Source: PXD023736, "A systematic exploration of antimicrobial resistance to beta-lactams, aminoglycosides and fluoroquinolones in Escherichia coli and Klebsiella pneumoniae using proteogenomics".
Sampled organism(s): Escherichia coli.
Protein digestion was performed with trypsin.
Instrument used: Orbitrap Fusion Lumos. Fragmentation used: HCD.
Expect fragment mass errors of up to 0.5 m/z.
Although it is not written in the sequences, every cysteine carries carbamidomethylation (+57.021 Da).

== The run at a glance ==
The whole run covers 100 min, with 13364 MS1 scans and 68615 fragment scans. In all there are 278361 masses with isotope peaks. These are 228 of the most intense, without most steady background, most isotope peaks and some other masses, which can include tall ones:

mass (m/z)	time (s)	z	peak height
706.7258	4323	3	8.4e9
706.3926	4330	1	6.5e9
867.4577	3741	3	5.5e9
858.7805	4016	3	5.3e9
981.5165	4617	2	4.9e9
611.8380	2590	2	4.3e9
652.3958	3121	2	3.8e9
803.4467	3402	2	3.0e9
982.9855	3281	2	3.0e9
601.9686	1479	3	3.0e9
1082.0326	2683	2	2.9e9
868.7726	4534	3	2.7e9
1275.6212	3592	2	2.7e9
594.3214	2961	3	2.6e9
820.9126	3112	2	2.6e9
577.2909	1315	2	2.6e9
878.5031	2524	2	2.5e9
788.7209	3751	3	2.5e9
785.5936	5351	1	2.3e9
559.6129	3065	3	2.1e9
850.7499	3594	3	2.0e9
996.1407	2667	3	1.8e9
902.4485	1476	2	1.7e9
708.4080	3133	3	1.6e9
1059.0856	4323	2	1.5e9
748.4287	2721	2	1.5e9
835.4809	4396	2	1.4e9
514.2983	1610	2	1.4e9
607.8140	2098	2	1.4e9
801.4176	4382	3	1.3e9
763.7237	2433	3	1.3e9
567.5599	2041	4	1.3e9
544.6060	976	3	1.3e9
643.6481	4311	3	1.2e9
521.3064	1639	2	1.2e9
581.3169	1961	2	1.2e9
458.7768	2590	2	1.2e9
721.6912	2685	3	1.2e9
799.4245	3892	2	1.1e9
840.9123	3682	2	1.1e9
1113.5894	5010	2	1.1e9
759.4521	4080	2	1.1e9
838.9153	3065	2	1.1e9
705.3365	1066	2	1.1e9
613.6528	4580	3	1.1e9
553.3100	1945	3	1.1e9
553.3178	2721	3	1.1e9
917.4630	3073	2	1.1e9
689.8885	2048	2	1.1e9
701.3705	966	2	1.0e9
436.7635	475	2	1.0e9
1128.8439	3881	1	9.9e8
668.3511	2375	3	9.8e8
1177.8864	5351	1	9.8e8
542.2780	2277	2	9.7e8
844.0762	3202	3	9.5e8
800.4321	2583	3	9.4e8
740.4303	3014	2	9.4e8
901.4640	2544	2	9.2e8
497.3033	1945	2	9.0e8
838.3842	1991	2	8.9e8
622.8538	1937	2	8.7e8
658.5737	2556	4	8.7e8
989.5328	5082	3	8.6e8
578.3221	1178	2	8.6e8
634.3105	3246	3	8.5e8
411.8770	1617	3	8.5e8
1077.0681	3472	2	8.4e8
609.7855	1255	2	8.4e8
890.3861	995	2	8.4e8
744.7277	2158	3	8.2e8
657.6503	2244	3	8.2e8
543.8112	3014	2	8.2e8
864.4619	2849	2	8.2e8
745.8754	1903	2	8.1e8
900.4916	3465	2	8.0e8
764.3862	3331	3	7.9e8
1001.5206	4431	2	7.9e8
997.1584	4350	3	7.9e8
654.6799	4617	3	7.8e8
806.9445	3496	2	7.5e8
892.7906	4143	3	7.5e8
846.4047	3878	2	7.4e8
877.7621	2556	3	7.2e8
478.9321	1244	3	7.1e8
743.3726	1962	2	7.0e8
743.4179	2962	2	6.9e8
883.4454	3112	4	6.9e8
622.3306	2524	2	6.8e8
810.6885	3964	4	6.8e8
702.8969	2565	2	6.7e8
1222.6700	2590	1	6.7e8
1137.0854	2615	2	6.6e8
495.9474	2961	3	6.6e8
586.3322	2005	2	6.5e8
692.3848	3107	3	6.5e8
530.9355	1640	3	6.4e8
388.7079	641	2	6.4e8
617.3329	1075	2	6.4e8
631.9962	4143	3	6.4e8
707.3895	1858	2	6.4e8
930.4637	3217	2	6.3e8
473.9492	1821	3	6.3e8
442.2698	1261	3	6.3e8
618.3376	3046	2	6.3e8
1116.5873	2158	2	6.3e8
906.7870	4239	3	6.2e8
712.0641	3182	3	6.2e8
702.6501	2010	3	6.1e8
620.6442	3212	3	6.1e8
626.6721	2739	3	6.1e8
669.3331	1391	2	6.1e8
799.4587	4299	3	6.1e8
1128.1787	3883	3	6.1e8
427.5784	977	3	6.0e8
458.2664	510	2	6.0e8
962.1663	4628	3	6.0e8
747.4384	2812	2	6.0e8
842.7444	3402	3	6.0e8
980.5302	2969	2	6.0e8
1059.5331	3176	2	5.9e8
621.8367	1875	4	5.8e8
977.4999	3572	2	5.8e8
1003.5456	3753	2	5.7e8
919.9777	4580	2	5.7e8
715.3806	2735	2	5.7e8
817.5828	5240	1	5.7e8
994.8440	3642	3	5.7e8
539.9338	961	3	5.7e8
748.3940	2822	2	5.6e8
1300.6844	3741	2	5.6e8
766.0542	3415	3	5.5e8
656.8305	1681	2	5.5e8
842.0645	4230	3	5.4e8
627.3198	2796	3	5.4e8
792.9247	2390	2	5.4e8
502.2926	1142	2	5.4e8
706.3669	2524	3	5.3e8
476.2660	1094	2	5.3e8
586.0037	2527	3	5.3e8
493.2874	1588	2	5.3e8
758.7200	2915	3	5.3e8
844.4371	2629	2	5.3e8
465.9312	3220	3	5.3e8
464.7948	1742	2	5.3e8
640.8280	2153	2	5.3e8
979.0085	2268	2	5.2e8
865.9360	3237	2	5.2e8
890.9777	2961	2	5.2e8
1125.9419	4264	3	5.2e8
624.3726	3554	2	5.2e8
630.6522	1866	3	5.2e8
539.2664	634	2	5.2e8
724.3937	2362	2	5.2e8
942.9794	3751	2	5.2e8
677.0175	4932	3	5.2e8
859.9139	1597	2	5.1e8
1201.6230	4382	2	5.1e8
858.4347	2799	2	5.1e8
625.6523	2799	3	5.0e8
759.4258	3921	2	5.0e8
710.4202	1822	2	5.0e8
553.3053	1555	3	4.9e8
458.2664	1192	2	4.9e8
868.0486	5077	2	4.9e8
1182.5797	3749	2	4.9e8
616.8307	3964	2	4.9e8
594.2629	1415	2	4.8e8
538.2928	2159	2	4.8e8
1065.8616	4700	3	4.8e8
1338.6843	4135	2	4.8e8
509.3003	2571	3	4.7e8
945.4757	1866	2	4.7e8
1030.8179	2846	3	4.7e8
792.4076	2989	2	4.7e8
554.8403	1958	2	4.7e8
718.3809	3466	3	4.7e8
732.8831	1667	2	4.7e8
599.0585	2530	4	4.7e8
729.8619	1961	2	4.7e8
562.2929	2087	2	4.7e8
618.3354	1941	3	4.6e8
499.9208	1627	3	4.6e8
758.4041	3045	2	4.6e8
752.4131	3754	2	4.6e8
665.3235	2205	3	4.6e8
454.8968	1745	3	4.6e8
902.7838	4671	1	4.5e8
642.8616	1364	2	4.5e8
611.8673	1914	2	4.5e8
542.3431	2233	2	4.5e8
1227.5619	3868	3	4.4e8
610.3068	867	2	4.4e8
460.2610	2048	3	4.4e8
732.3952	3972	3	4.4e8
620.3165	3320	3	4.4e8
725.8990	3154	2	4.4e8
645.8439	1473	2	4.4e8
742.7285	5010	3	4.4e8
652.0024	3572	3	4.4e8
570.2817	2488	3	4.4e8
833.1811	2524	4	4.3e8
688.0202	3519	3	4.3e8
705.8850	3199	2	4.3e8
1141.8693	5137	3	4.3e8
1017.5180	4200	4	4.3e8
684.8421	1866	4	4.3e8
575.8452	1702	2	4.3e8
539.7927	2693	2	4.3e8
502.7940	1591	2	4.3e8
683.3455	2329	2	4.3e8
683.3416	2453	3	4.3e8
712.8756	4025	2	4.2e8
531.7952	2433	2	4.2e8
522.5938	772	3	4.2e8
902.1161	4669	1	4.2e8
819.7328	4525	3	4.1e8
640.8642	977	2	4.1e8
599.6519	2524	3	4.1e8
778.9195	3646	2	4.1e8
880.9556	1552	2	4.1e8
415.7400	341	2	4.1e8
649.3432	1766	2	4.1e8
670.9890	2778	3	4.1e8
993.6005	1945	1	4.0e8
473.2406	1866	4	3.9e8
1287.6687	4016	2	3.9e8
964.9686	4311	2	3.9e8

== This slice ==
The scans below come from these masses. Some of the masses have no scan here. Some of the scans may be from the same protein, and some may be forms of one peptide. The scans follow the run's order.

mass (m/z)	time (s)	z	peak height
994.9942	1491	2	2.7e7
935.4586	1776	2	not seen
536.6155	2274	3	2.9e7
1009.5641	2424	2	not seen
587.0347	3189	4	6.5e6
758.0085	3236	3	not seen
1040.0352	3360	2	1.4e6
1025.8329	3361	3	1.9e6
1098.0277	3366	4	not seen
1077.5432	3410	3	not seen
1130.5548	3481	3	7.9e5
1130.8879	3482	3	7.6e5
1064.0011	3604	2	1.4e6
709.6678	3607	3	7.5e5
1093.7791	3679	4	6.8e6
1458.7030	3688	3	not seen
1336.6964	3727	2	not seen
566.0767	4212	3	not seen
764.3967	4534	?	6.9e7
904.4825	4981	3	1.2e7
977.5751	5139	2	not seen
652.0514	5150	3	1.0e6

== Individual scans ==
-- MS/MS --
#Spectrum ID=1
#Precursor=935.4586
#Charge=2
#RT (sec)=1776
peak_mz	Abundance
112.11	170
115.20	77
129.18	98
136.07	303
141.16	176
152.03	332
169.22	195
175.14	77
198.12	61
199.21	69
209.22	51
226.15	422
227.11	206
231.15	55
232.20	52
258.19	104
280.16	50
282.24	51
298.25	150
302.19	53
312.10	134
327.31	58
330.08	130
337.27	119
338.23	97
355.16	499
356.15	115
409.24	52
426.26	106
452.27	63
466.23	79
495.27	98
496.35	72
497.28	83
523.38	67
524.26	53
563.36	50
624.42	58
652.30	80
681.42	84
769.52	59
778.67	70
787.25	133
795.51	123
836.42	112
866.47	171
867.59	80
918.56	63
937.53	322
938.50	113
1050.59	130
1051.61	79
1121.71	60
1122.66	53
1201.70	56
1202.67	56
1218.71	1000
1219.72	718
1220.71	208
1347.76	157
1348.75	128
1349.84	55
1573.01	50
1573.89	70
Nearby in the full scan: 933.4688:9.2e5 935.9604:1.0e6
Assigned peaks:
175.14: y1
232.20: y2
466.23: y4
681.42: y6
795.51: y7
866.47: y8
937.53: y9
1050.59: y10
1121.71: y11
1218.71: y12
1347.76: y13
1573.01: y15
787.25: y15++
169.22: b2
298.25: b3
523.38: b5
652.30: b6
1201.70: y12-NH3
280.16: b3-H2O
141.16: a2
495.27: a5
624.42: a6
867.59: y8 isotope
938.50: y9 isotope
1051.61: y10 isotope
1122.66: y11 isotope
1219.72: y12 isotope
1348.75: y13 isotope
Best candidate: APEPQEPALAANSQSFGR [confident]
Protein: DNA mismatch repair protein MutL (mutL, Q8XDN4)

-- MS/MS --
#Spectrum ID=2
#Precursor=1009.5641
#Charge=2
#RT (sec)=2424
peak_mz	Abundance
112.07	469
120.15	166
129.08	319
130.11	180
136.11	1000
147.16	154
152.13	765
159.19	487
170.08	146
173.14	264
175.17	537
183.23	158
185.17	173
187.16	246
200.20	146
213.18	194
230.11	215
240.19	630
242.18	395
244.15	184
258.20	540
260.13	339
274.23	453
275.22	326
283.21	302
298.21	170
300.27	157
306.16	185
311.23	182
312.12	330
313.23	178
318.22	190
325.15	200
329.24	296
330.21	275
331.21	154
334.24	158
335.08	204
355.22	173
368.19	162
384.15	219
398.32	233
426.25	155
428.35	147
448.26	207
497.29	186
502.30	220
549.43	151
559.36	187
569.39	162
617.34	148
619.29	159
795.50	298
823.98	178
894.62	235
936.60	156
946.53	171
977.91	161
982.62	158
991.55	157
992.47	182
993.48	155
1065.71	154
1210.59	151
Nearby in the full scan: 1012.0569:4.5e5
Assigned peaks:
175.17: y1
274.23: y2
502.30: y4
559.36: y5
795.50: y7
894.62: y8
173.14: b2
260.13: b3
242.18: b3-H2O
355.22: b4-H2O
Best candidate: TASIPINSNLIVHVGNNVR [fairly confident]
Protein: Translocation and assembly module subunit TamB (tamB, P39321)

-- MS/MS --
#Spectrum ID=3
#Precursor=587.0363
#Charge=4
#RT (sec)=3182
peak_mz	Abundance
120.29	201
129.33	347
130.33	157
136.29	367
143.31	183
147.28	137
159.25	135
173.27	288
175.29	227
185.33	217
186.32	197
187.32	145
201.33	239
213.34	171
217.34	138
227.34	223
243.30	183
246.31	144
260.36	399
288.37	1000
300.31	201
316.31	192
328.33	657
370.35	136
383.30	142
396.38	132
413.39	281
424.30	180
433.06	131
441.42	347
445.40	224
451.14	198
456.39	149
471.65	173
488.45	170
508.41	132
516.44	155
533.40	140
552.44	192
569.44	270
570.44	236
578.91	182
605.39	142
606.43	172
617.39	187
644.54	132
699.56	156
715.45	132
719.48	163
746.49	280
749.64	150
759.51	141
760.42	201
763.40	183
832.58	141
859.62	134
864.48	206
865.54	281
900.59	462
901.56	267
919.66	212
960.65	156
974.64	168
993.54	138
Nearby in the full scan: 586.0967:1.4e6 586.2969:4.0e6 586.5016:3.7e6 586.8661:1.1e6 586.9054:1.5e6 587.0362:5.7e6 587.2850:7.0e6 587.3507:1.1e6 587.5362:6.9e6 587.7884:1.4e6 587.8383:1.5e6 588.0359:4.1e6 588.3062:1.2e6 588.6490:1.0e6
Assigned peaks:
147.28: y1
763.40: y7
864.48: y8
993.54: y9
578.91: y10++
644.54: y11++
759.51: y13++
865.54: y15++
260.36: b2
715.45: b6
136.29: immonium Y
Best candidate: VCLDKVIETMYETGKDMNAK [confident]
Protein: L-serine dehydratase 2 (sdaB, P30744)

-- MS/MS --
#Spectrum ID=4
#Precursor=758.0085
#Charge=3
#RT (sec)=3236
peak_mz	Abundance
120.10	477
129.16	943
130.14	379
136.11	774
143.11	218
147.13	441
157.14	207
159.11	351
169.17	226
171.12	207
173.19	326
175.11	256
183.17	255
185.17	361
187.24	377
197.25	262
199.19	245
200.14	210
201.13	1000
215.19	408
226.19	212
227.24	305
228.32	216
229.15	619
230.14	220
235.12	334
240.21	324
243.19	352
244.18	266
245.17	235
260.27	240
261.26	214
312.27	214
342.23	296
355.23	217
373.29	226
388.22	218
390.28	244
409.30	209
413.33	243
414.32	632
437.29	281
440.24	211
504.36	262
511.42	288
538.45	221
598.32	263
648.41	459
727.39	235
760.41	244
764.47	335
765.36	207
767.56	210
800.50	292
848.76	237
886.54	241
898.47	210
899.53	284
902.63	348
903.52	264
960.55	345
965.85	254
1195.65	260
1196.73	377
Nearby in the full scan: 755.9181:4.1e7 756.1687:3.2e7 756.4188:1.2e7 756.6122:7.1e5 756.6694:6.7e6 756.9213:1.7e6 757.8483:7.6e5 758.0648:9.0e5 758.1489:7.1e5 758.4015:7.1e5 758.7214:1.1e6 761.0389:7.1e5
Assigned peaks: nothing assigned
Best candidate: no peptide assigned

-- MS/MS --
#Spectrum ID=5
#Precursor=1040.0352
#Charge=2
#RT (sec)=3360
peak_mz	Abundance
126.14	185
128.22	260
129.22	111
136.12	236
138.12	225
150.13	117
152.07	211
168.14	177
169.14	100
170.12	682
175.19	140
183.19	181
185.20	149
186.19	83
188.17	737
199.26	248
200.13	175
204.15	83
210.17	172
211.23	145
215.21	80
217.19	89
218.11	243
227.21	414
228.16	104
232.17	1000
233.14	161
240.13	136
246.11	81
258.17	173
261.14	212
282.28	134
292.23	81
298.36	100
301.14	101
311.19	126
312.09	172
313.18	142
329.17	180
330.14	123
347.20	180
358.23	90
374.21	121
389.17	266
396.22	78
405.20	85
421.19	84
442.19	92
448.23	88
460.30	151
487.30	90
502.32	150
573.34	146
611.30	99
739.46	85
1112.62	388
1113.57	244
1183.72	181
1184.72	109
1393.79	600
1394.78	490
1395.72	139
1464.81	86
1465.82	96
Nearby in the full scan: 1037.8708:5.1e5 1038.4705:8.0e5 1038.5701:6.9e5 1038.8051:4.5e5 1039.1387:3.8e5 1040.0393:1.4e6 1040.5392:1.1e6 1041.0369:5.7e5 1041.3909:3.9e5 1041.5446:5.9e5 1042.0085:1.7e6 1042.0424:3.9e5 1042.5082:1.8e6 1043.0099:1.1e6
Assigned peaks:
175.19: y1
232.17: y2
347.20: y3
448.23: y4
611.30: y5
739.46: y6
1112.62: y9
1183.72: y10
1393.79: y12
1464.81: y13
227.21: b2
358.23: b3
487.30: b4
215.21: y2-NH3
329.17: y3-H2O
199.26: a2
136.12: immonium Y
1113.57: y9 isotope
1184.72: y10 isotope
1394.78: y12 isotope
1465.82: y13 isotope
Best candidate: ILMEQAPIAPIYQYTN[Deamidated]GR [confident]
Protein: Periplasmic murein peptide-binding protein MppA (mppA, P77348)

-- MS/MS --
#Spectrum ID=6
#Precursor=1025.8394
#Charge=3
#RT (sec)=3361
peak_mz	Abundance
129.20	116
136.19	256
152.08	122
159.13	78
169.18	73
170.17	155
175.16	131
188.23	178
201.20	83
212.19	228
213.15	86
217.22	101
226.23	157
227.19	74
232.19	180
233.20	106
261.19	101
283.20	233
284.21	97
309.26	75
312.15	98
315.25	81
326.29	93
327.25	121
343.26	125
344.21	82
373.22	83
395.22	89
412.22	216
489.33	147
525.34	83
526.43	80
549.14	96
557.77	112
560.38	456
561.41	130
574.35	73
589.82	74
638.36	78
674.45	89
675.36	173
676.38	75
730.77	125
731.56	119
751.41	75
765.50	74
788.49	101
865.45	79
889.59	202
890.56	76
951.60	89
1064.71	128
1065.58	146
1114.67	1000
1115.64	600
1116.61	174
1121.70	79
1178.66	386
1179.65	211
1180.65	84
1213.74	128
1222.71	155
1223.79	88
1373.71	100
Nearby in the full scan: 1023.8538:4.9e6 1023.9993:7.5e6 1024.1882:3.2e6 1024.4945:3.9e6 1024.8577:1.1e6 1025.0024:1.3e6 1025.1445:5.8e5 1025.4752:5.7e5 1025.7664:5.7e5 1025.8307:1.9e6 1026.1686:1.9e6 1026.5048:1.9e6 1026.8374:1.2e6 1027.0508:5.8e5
Assigned peaks:
175.16: y1
232.19: y2
489.33: y5
560.38: y6
675.36: y7
788.49: y8
889.59: y9
1114.67: y11
1213.74: y12
1373.71: y13
201.20: b2
765.50: b7
951.60: b8
1064.71: b9
1178.66: b10
589.82: b10++
638.36: b11++
343.26: y3-H2O
159.13: immonium W
561.41: y6 isotope
676.38: y7 isotope
890.56: y9 isotope
1115.64: y11 isotope
1179.65: b10 isotope
Best candidate: ISIGPHCWLNPNAELCVPQTIDAGAEGR [fairly confident]
Protein: Translocation and assembly module subunit TamB (tamB, P39321)

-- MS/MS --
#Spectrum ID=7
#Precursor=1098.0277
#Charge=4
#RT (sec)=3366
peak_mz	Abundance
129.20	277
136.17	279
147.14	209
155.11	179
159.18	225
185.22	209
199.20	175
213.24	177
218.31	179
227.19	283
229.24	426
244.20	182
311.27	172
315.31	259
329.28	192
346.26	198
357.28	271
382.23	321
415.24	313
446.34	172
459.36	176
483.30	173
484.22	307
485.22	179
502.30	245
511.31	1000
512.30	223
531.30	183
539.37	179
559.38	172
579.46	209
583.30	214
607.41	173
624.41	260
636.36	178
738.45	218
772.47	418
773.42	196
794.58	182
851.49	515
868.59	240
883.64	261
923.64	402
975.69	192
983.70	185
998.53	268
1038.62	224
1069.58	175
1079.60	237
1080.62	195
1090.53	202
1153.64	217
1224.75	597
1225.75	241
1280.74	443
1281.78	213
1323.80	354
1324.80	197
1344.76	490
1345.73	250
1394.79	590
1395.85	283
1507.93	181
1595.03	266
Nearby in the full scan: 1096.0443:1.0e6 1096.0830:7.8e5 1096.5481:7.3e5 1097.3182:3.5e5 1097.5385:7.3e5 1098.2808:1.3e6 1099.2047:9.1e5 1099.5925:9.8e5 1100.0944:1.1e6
Assigned peaks:
147.14: y1
218.31: y2
346.26: y3
531.30: y5
559.38: y10++
883.64: y15++
975.69: y17++
213.24: b2
1323.80: b12
868.59: b16++
738.45: b21+++
129.20: y1-H2O
329.28: y3-NH3
539.37: b6-H2O
185.22: a2
159.18: immonium W
1324.80: b12 isotope
Best candidate: VLGTGEKPAWHFTPDVTAGFTPEPSPFEQM[Oxidation]SQEELNAQAK with an M+1 precursor [fairly confident]
Protein: Periplasmic murein peptide-binding protein MppA (mppA, P77348)

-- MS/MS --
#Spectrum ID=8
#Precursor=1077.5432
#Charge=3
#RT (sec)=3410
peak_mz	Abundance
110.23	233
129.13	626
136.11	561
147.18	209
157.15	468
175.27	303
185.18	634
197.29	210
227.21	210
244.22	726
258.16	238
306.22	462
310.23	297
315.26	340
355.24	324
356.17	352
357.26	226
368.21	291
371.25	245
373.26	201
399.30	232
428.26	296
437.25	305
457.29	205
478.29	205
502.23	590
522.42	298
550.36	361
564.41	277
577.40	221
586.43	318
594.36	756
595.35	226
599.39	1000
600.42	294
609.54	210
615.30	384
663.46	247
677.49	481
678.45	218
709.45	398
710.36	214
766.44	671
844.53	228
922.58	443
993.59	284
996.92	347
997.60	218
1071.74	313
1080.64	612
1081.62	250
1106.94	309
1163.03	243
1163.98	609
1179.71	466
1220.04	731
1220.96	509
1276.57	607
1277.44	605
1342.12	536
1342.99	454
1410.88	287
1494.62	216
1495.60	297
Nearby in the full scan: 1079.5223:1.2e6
Assigned peaks:
147.18: y1
244.22: y2
373.26: y3
502.23: y4
599.39: y5
564.41: b5
677.49: b6
609.54: b12++
1494.62: b28++
129.13: y1-H2O
227.21: y2-NH3
185.18: a2
1071.74: precursor-H2O+++
110.23: immonium H
600.42: y5 isotope
678.45: b6 isotope
Best candidate: IVVHDLPESAVGVSSDVVMLNDNLQPEEPK [fairly confident]
Protein: Translocation and assembly module subunit TamB (tamB, P39321)

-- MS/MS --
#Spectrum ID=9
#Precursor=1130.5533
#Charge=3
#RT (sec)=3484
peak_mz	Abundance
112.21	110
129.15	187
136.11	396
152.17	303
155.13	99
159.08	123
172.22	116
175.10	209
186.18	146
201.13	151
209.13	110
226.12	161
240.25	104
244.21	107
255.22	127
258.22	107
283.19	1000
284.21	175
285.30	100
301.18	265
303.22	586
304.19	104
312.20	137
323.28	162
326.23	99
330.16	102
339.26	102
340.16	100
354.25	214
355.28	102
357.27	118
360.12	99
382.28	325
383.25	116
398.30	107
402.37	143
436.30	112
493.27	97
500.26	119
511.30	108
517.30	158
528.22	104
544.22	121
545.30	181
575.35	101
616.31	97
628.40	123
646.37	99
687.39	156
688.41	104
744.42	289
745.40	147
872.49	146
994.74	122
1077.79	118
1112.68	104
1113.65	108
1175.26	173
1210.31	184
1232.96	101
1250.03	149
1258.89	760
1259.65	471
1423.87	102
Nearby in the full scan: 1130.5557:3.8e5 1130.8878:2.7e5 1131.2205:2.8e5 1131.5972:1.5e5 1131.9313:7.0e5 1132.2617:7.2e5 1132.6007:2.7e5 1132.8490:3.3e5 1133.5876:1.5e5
Assigned peaks:
175.10: y1
303.22: y2
152.17: y2++
687.39: y6
744.42: y7
872.49: y8
1210.31: y21++
1258.89: y22++
326.23: b3
511.30: b5
493.27: b5-H2O
201.13: a2
136.11: immonium Y
745.40: y7 isotope
Best candidate: DIPGQVYTPPQLGTYYYAFNTQKGPTADQR [fairly confident]
Protein: Periplasmic murein peptide-binding protein MppA (mppA, P77348)

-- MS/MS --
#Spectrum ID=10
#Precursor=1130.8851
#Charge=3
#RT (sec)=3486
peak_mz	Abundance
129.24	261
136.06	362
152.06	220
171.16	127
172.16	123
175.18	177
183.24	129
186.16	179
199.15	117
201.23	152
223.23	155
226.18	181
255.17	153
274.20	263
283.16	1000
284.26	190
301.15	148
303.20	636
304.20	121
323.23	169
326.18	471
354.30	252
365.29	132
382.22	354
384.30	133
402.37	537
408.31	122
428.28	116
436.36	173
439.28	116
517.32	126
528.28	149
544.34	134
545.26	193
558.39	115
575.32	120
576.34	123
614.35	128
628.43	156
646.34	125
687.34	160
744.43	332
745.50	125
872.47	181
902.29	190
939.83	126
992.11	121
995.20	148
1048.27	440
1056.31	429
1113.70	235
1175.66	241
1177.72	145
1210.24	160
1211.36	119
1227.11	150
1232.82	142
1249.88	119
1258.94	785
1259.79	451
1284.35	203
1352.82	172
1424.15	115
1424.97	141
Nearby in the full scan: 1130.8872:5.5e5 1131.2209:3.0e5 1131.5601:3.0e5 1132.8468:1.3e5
Assigned peaks:
175.18: y1
303.20: y2
687.34: y6
744.43: y7
872.47: y8
1210.24: y21++
1258.94: y22++
326.18: b3
365.29: b4-H2O
201.23: a2
136.06: immonium Y
745.50: y7 isotope
Best candidate: DIPGQVYTPPQLGTYYYAFNTQKGPTADQR with an M+1 precursor [tentative]; alternatively DIPGQVYTPPQLGTYYYAFN[Deamidated]TQKGPTADQR [doubtful]
A deamidated peptide is hard to tell from a heavier isotope of the unmodified one.
Protein: Periplasmic murein peptide-binding protein MppA (mppA, P77348), if the peptide is right

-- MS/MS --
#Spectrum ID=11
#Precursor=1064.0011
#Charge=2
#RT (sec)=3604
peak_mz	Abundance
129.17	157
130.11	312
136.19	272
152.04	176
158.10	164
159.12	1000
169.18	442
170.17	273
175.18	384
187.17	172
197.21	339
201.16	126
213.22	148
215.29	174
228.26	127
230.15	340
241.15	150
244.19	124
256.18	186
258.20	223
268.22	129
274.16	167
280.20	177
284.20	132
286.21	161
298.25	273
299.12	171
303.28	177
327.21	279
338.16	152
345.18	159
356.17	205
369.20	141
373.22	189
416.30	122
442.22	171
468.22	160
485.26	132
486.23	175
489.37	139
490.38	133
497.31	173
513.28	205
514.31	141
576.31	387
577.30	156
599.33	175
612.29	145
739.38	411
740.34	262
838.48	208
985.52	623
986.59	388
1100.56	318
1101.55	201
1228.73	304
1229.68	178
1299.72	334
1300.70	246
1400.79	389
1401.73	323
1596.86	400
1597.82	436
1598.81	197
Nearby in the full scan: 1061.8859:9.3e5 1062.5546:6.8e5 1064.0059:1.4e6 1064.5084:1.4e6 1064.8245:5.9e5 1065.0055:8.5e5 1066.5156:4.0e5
Assigned peaks:
175.18: y1
303.28: y2
489.37: y3
576.31: y4
739.38: y5
838.48: y6
985.52: y7
1100.56: y8
1228.73: y9
1299.72: y10
1400.79: y11
1596.86: y13
258.20: b2
373.22: b3
158.10: y1-NH3
286.21: y2-NH3
241.15: b2-NH3
513.28: b5-H2O
230.15: a2
345.18: a3
136.19: immonium Y
577.30: y4 isotope
986.59: y7 isotope
1101.55: y8 isotope
1229.68: y9 isotope
1300.70: y10 isotope
1401.73: y11 isotope
1597.82: y13 isotope
Best candidate: WADGTPVTAQDFVYSWQR [confident]
Protein: Periplasmic murein peptide-binding protein MppA (mppA, P77348)

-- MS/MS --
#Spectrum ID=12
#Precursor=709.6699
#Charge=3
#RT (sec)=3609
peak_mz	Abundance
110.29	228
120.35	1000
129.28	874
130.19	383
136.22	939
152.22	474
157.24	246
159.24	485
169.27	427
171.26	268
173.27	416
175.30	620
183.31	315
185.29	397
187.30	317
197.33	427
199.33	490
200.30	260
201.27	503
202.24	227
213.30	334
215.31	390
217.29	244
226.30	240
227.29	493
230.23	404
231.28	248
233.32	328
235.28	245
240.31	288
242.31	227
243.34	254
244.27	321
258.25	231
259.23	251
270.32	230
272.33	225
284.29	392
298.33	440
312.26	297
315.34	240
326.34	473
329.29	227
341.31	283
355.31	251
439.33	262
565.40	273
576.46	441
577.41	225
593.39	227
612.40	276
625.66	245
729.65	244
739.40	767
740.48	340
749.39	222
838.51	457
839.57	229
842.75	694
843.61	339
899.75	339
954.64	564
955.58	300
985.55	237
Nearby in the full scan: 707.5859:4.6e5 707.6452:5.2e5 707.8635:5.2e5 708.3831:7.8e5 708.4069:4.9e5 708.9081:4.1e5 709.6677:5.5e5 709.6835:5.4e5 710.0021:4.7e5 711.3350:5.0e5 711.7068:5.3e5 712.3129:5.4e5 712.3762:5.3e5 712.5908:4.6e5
The same neutral mass as scan 11, in a different charge state and at about the same time. Shared peaks include that scan's b2, y1, y4, y5, y6 and y7.
Assigned peaks:
175.30: y1
576.46: y4
739.40: y5
838.51: y6
985.55: y7
258.25: b2
157.24: y1-H2O
240.31: b2-H2O
355.31: b3-H2O
230.23: a2
120.35: immonium F
136.22: immonium Y
159.24: immonium W
577.41: y4 isotope
740.48: y5 isotope
839.57: y6 isotope
Best candidate: WADGTPVTAQDFVYSWQR [fairly confident]
Protein: Periplasmic murein peptide-binding protein MppA (mppA, P77348)

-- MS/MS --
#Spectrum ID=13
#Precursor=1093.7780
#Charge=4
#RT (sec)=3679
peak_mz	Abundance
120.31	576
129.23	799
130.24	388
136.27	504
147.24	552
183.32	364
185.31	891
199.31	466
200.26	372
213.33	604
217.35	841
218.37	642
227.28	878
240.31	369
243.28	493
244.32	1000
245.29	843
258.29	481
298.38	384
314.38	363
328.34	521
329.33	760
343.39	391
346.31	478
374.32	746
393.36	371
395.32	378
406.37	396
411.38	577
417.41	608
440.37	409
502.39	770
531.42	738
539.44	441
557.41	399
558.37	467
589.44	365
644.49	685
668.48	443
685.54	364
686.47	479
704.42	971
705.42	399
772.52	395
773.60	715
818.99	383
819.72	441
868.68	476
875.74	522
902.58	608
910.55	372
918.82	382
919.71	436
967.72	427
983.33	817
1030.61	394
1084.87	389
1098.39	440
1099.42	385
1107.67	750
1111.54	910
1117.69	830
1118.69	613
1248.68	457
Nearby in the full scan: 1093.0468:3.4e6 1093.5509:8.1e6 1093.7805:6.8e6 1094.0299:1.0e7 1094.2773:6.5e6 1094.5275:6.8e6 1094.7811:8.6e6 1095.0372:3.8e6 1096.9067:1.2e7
Assigned peaks:
147.24: y1
346.31: y3
417.41: y4
531.42: y5
644.49: y6
773.60: y7
902.58: y8
1030.61: y9
1117.69: y10
1248.68: y11
213.33: b2
557.41: b6
685.54: b7
818.99: b15++
868.68: b16++
983.33: b19++
129.23: y1-H2O
328.34: y3-H2O
539.44: b6-H2O
185.31: a2
343.39: b7++ or a4
120.31: immonium F
1118.69: y10 isotope
Best candidate: VLGTGEKPAWHFTPDVTAGFTPEPSPFEQMSQEELNAQAK [confident]
Protein: Periplasmic murein peptide-binding protein MppA (mppA, P77348)

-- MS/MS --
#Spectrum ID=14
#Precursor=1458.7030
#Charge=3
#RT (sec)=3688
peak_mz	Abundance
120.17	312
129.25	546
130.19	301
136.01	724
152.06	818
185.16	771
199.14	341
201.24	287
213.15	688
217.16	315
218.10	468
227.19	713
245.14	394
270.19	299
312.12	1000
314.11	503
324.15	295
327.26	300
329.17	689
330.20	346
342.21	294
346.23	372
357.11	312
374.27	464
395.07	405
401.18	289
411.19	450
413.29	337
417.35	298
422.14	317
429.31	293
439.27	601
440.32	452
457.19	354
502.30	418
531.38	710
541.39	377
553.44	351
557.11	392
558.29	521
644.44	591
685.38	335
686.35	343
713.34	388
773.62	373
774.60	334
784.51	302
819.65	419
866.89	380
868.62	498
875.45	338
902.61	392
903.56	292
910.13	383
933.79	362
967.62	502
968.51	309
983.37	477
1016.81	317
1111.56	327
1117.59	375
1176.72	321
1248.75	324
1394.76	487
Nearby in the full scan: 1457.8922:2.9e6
Assigned peaks:
218.10: y2
346.23: y3
417.35: y4
531.38: y5
644.44: y6
773.62: y7
902.61: y8
1117.59: y10
1248.75: y11
213.15: b2
270.19: b3
685.38: b7
1176.72: b11
868.62: b16++
201.24: y2-NH3
185.16: a2
875.45: b25+++ or y15++
120.17: immonium F
903.56: y8 isotope
Best candidate: VLGTGEKPAWHFTPDVTAGFTPEPSPFEQMSQEELNAQAK with an M+2 precursor [fairly confident]
Protein: Periplasmic murein peptide-binding protein MppA (mppA, P77348)

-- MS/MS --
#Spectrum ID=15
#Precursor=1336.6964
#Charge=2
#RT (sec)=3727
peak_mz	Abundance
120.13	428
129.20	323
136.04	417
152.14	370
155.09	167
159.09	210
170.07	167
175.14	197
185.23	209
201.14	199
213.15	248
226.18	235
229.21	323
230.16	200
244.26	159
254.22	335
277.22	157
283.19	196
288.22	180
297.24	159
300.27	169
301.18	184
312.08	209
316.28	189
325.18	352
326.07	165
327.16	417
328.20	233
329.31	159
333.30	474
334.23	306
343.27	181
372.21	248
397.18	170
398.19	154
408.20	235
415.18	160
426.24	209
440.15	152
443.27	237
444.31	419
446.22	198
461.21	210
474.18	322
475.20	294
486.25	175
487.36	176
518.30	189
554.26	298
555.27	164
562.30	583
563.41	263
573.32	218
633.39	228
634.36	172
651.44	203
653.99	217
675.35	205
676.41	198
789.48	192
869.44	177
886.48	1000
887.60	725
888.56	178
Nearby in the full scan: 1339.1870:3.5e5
Assigned peaks:
333.30: y2
461.21: y3
633.39: y5
789.48: y7
886.48: y8
229.21: b2
675.35: b6
129.20: y1-H2O
443.27: y3-H2O
444.31: y3-NH3
487.36: b4-H2O
201.14: a2
562.30: y4 or b5
120.13: immonium F
159.09: immonium W
887.60: y8 isotope
Best candidate: DLFEGLVNQNEKGEIVPGVATQWK with an M+1 precursor [leaning]
Protein: Periplasmic murein peptide-binding protein MppA (mppA, P77348), if the peptide is right

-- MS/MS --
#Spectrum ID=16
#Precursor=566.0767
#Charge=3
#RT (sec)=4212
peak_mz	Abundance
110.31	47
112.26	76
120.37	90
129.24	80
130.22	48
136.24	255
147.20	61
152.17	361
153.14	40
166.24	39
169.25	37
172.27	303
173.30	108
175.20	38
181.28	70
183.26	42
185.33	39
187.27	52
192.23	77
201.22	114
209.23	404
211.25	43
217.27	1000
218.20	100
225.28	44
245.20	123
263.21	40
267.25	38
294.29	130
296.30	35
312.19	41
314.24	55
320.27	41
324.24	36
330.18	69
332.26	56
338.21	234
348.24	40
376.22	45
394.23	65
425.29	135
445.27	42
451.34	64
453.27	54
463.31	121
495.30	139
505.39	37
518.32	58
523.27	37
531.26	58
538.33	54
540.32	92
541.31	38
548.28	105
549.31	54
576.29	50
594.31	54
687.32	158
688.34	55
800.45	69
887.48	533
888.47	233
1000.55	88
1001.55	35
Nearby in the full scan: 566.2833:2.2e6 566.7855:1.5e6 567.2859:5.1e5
Assigned peaks: nothing assigned
Best candidate: no reliable match

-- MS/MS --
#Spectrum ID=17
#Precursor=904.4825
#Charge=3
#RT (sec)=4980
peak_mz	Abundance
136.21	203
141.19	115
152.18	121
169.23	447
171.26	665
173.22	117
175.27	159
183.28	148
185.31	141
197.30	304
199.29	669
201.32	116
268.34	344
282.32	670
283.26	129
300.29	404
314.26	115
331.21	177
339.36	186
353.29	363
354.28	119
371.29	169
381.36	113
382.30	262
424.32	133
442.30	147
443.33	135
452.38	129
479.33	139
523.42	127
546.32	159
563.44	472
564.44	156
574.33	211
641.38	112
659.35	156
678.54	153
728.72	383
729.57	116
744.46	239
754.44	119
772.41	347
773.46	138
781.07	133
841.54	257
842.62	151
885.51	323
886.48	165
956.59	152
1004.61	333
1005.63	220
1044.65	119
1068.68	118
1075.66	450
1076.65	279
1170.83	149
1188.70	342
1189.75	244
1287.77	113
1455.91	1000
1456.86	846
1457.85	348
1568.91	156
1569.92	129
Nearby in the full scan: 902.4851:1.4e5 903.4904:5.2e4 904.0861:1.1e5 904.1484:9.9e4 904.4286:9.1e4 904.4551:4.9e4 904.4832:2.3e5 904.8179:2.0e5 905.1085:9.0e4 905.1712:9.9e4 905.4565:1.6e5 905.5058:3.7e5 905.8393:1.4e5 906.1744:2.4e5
Assigned peaks:
175.27: y1
563.44: y4
678.54: y5
841.54: y6
1004.61: y7
1075.66: y8
1188.70: y9
1287.77: y10
1455.91: y12
728.72: y12++
1568.91: y13
1170.83: y21++
781.07: y21+++
199.29: b2
300.29: b3
371.29: b4
353.29: b4-H2O
171.26: a2
282.32: b3-H2O or y4++
136.21: immonium Y
354.28: b4-H2O isotope
564.44: y4 isotope
842.62: y6 isotope
1005.63: y7 isotope
1076.65: y8 isotope
1189.75: y9 isotope
1456.86: y12 isotope
1569.92: y13 isotope
Best candidate: VVTAPTN[Deamidated]GACGIIPAVLAYYDKFIR with an M+1 precursor [fairly confident]
Protein: L-serine dehydratase 2 (sdaB, P30744)

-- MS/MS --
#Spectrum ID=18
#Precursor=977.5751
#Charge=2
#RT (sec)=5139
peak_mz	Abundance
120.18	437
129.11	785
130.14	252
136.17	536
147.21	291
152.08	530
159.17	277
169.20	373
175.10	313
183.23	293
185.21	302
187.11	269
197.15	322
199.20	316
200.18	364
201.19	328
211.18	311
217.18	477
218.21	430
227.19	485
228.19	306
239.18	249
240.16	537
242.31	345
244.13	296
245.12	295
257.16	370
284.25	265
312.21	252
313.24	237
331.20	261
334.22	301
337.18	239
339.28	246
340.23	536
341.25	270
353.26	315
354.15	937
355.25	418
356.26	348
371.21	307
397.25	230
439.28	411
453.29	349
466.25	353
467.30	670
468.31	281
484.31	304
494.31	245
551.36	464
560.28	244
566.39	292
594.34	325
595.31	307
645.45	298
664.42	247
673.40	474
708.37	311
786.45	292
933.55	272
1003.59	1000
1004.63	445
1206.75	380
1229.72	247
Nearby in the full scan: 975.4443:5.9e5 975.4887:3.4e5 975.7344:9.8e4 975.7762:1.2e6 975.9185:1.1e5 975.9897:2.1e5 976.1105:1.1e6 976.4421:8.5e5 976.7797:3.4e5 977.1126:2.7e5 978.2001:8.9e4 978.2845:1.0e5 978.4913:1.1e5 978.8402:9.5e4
Assigned peaks:
147.21: y1
331.20: y3
494.31: y4
551.36: y5
664.42: y6
1003.59: y9
1229.72: y11
257.16: b2
371.21: b3
484.31: b4
129.11: y1-H2O
200.18: y2-H2O
239.18: b2-H2O
240.16: b2-NH3
353.26: b3-H2O
354.15: b3-NH3
466.25: b4-H2O
467.30: b4-NH3
594.34: b5-H2O
708.37: b6-NH3
933.55: b8-H2O
136.17: immonium Y
468.31: b4-NH3 isotope
1004.63: y9 isotope
Best candidate: QQNLQILIPELIGYLAK [confident]
Protein: DNA mismatch repair protein MutL (mutL, Q8XDN4)

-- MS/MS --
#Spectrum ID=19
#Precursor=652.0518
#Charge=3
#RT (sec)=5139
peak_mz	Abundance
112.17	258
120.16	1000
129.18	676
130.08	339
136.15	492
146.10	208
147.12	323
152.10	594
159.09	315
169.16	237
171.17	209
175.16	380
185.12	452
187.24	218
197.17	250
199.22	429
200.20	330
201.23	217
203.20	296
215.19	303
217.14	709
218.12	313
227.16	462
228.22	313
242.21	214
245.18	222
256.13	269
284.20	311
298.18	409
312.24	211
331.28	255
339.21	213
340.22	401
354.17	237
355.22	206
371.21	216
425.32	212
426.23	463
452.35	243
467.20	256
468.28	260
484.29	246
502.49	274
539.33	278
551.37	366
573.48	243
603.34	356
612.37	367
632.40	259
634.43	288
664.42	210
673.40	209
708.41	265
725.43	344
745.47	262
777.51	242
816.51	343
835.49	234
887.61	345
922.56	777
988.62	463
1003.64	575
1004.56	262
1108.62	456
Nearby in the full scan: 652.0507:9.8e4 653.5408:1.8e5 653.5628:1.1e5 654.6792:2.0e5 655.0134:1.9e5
Same neutral mass as scan 18, in a different charge state and at about the same time. Recurring here: that scan's b3, b4, y1, y3, y5, y6 and y9.
Assigned peaks:
147.12: y1
331.28: y3
551.37: y5
664.42: y6
777.51: y7
1003.64: y9
502.49: y9++
371.21: b3
484.29: b4
612.37: b5
725.43: b6
129.18: y1-H2O
354.17: b3-NH3
708.41: b6-NH3
467.20: b4-NH3 or b8-H2O++
136.15: immonium Y
1004.56: y9 isotope
Best candidate: QQNLQILIPELIGYLAK [confident]
Protein: DNA mismatch repair protein MutL (mutL, Q8XDN4)

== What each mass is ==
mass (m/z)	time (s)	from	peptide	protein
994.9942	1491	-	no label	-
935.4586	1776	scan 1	APEPQEPALAANSQSFGR	mutL
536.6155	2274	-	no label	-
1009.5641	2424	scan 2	TASIPINSNLIVHVGNNVR	tamB
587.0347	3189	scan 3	VCLDKVIETMYETGKDMNAK	sdaB
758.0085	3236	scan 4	no label	-
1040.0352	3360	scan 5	ILMEQAPIAPIYQYTN[Deamidated]GR	mppA
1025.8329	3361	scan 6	ISIGPHCWLNPNAELCVPQTIDAGAEGR	tamB
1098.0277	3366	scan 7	VLGTGEKPAWHFTPDVTAGFTPEPSPFEQM[Oxidation]SQEELNAQAK with an M+1 precursor	mppA
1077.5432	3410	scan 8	IVVHDLPESAVGVSSDVVMLNDNLQPEEPK	tamB
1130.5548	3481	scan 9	DIPGQVYTPPQLGTYYYAFNTQKGPTADQR	mppA
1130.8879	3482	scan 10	DIPGQVYTPPQLGTYYYAFNTQKGPTADQR with an M+1 precursor (only a guess)	mppA, if the peptide is right
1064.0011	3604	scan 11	WADGTPVTAQDFVYSWQR	mppA
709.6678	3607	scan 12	WADGTPVTAQDFVYSWQR	mppA
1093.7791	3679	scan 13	VLGTGEKPAWHFTPDVTAGFTPEPSPFEQMSQEELNAQAK	mppA
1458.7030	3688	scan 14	VLGTGEKPAWHFTPDVTAGFTPEPSPFEQMSQEELNAQAK with an M+2 precursor	mppA
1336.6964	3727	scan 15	DLFEGLVNQNEKGEIVPGVATQWK with an M+1 precursor (uncertain)	mppA, if the peptide is right
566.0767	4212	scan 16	no label	-
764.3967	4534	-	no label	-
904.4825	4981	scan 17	VVTAPTN[Deamidated]GACGIIPAVLAYYDKFIR with an M+1 precursor	sdaB
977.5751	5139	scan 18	QQNLQILIPELIGYLAK	mutL
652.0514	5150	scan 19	QQNLQILIPELIGYLAK	mutL

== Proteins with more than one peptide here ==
- Scans 1, 18 and 19: 2 peptides of DNA mismatch repair protein MutL (mutL, Q8XDN4). These scans cover residues 420-437 and 532-548 of its 615 residues.
- Scans 2, 6 and 8: 3 peptides of Translocation and assembly module subunit TamB (tamB, P39321). These scans cover residues 699-726 and 991-1039 of its 1259 residues.
- Scans 3 and 17: 2 peptides of L-serine dehydratase 2 (sdaB, P30744). These scans cover residues 281-305 and 419-438 of its 455 residues.
- Scans 5, 7, 9, 11, 12, 13 and 14: 4 peptides of Periplasmic murein peptide-binding protein MppA (mppA, P77348). These scans cover residues 104-121, 279-308, 326-365 and 492-509 of its 537 residues. Scans 10 and 15 may belong here too.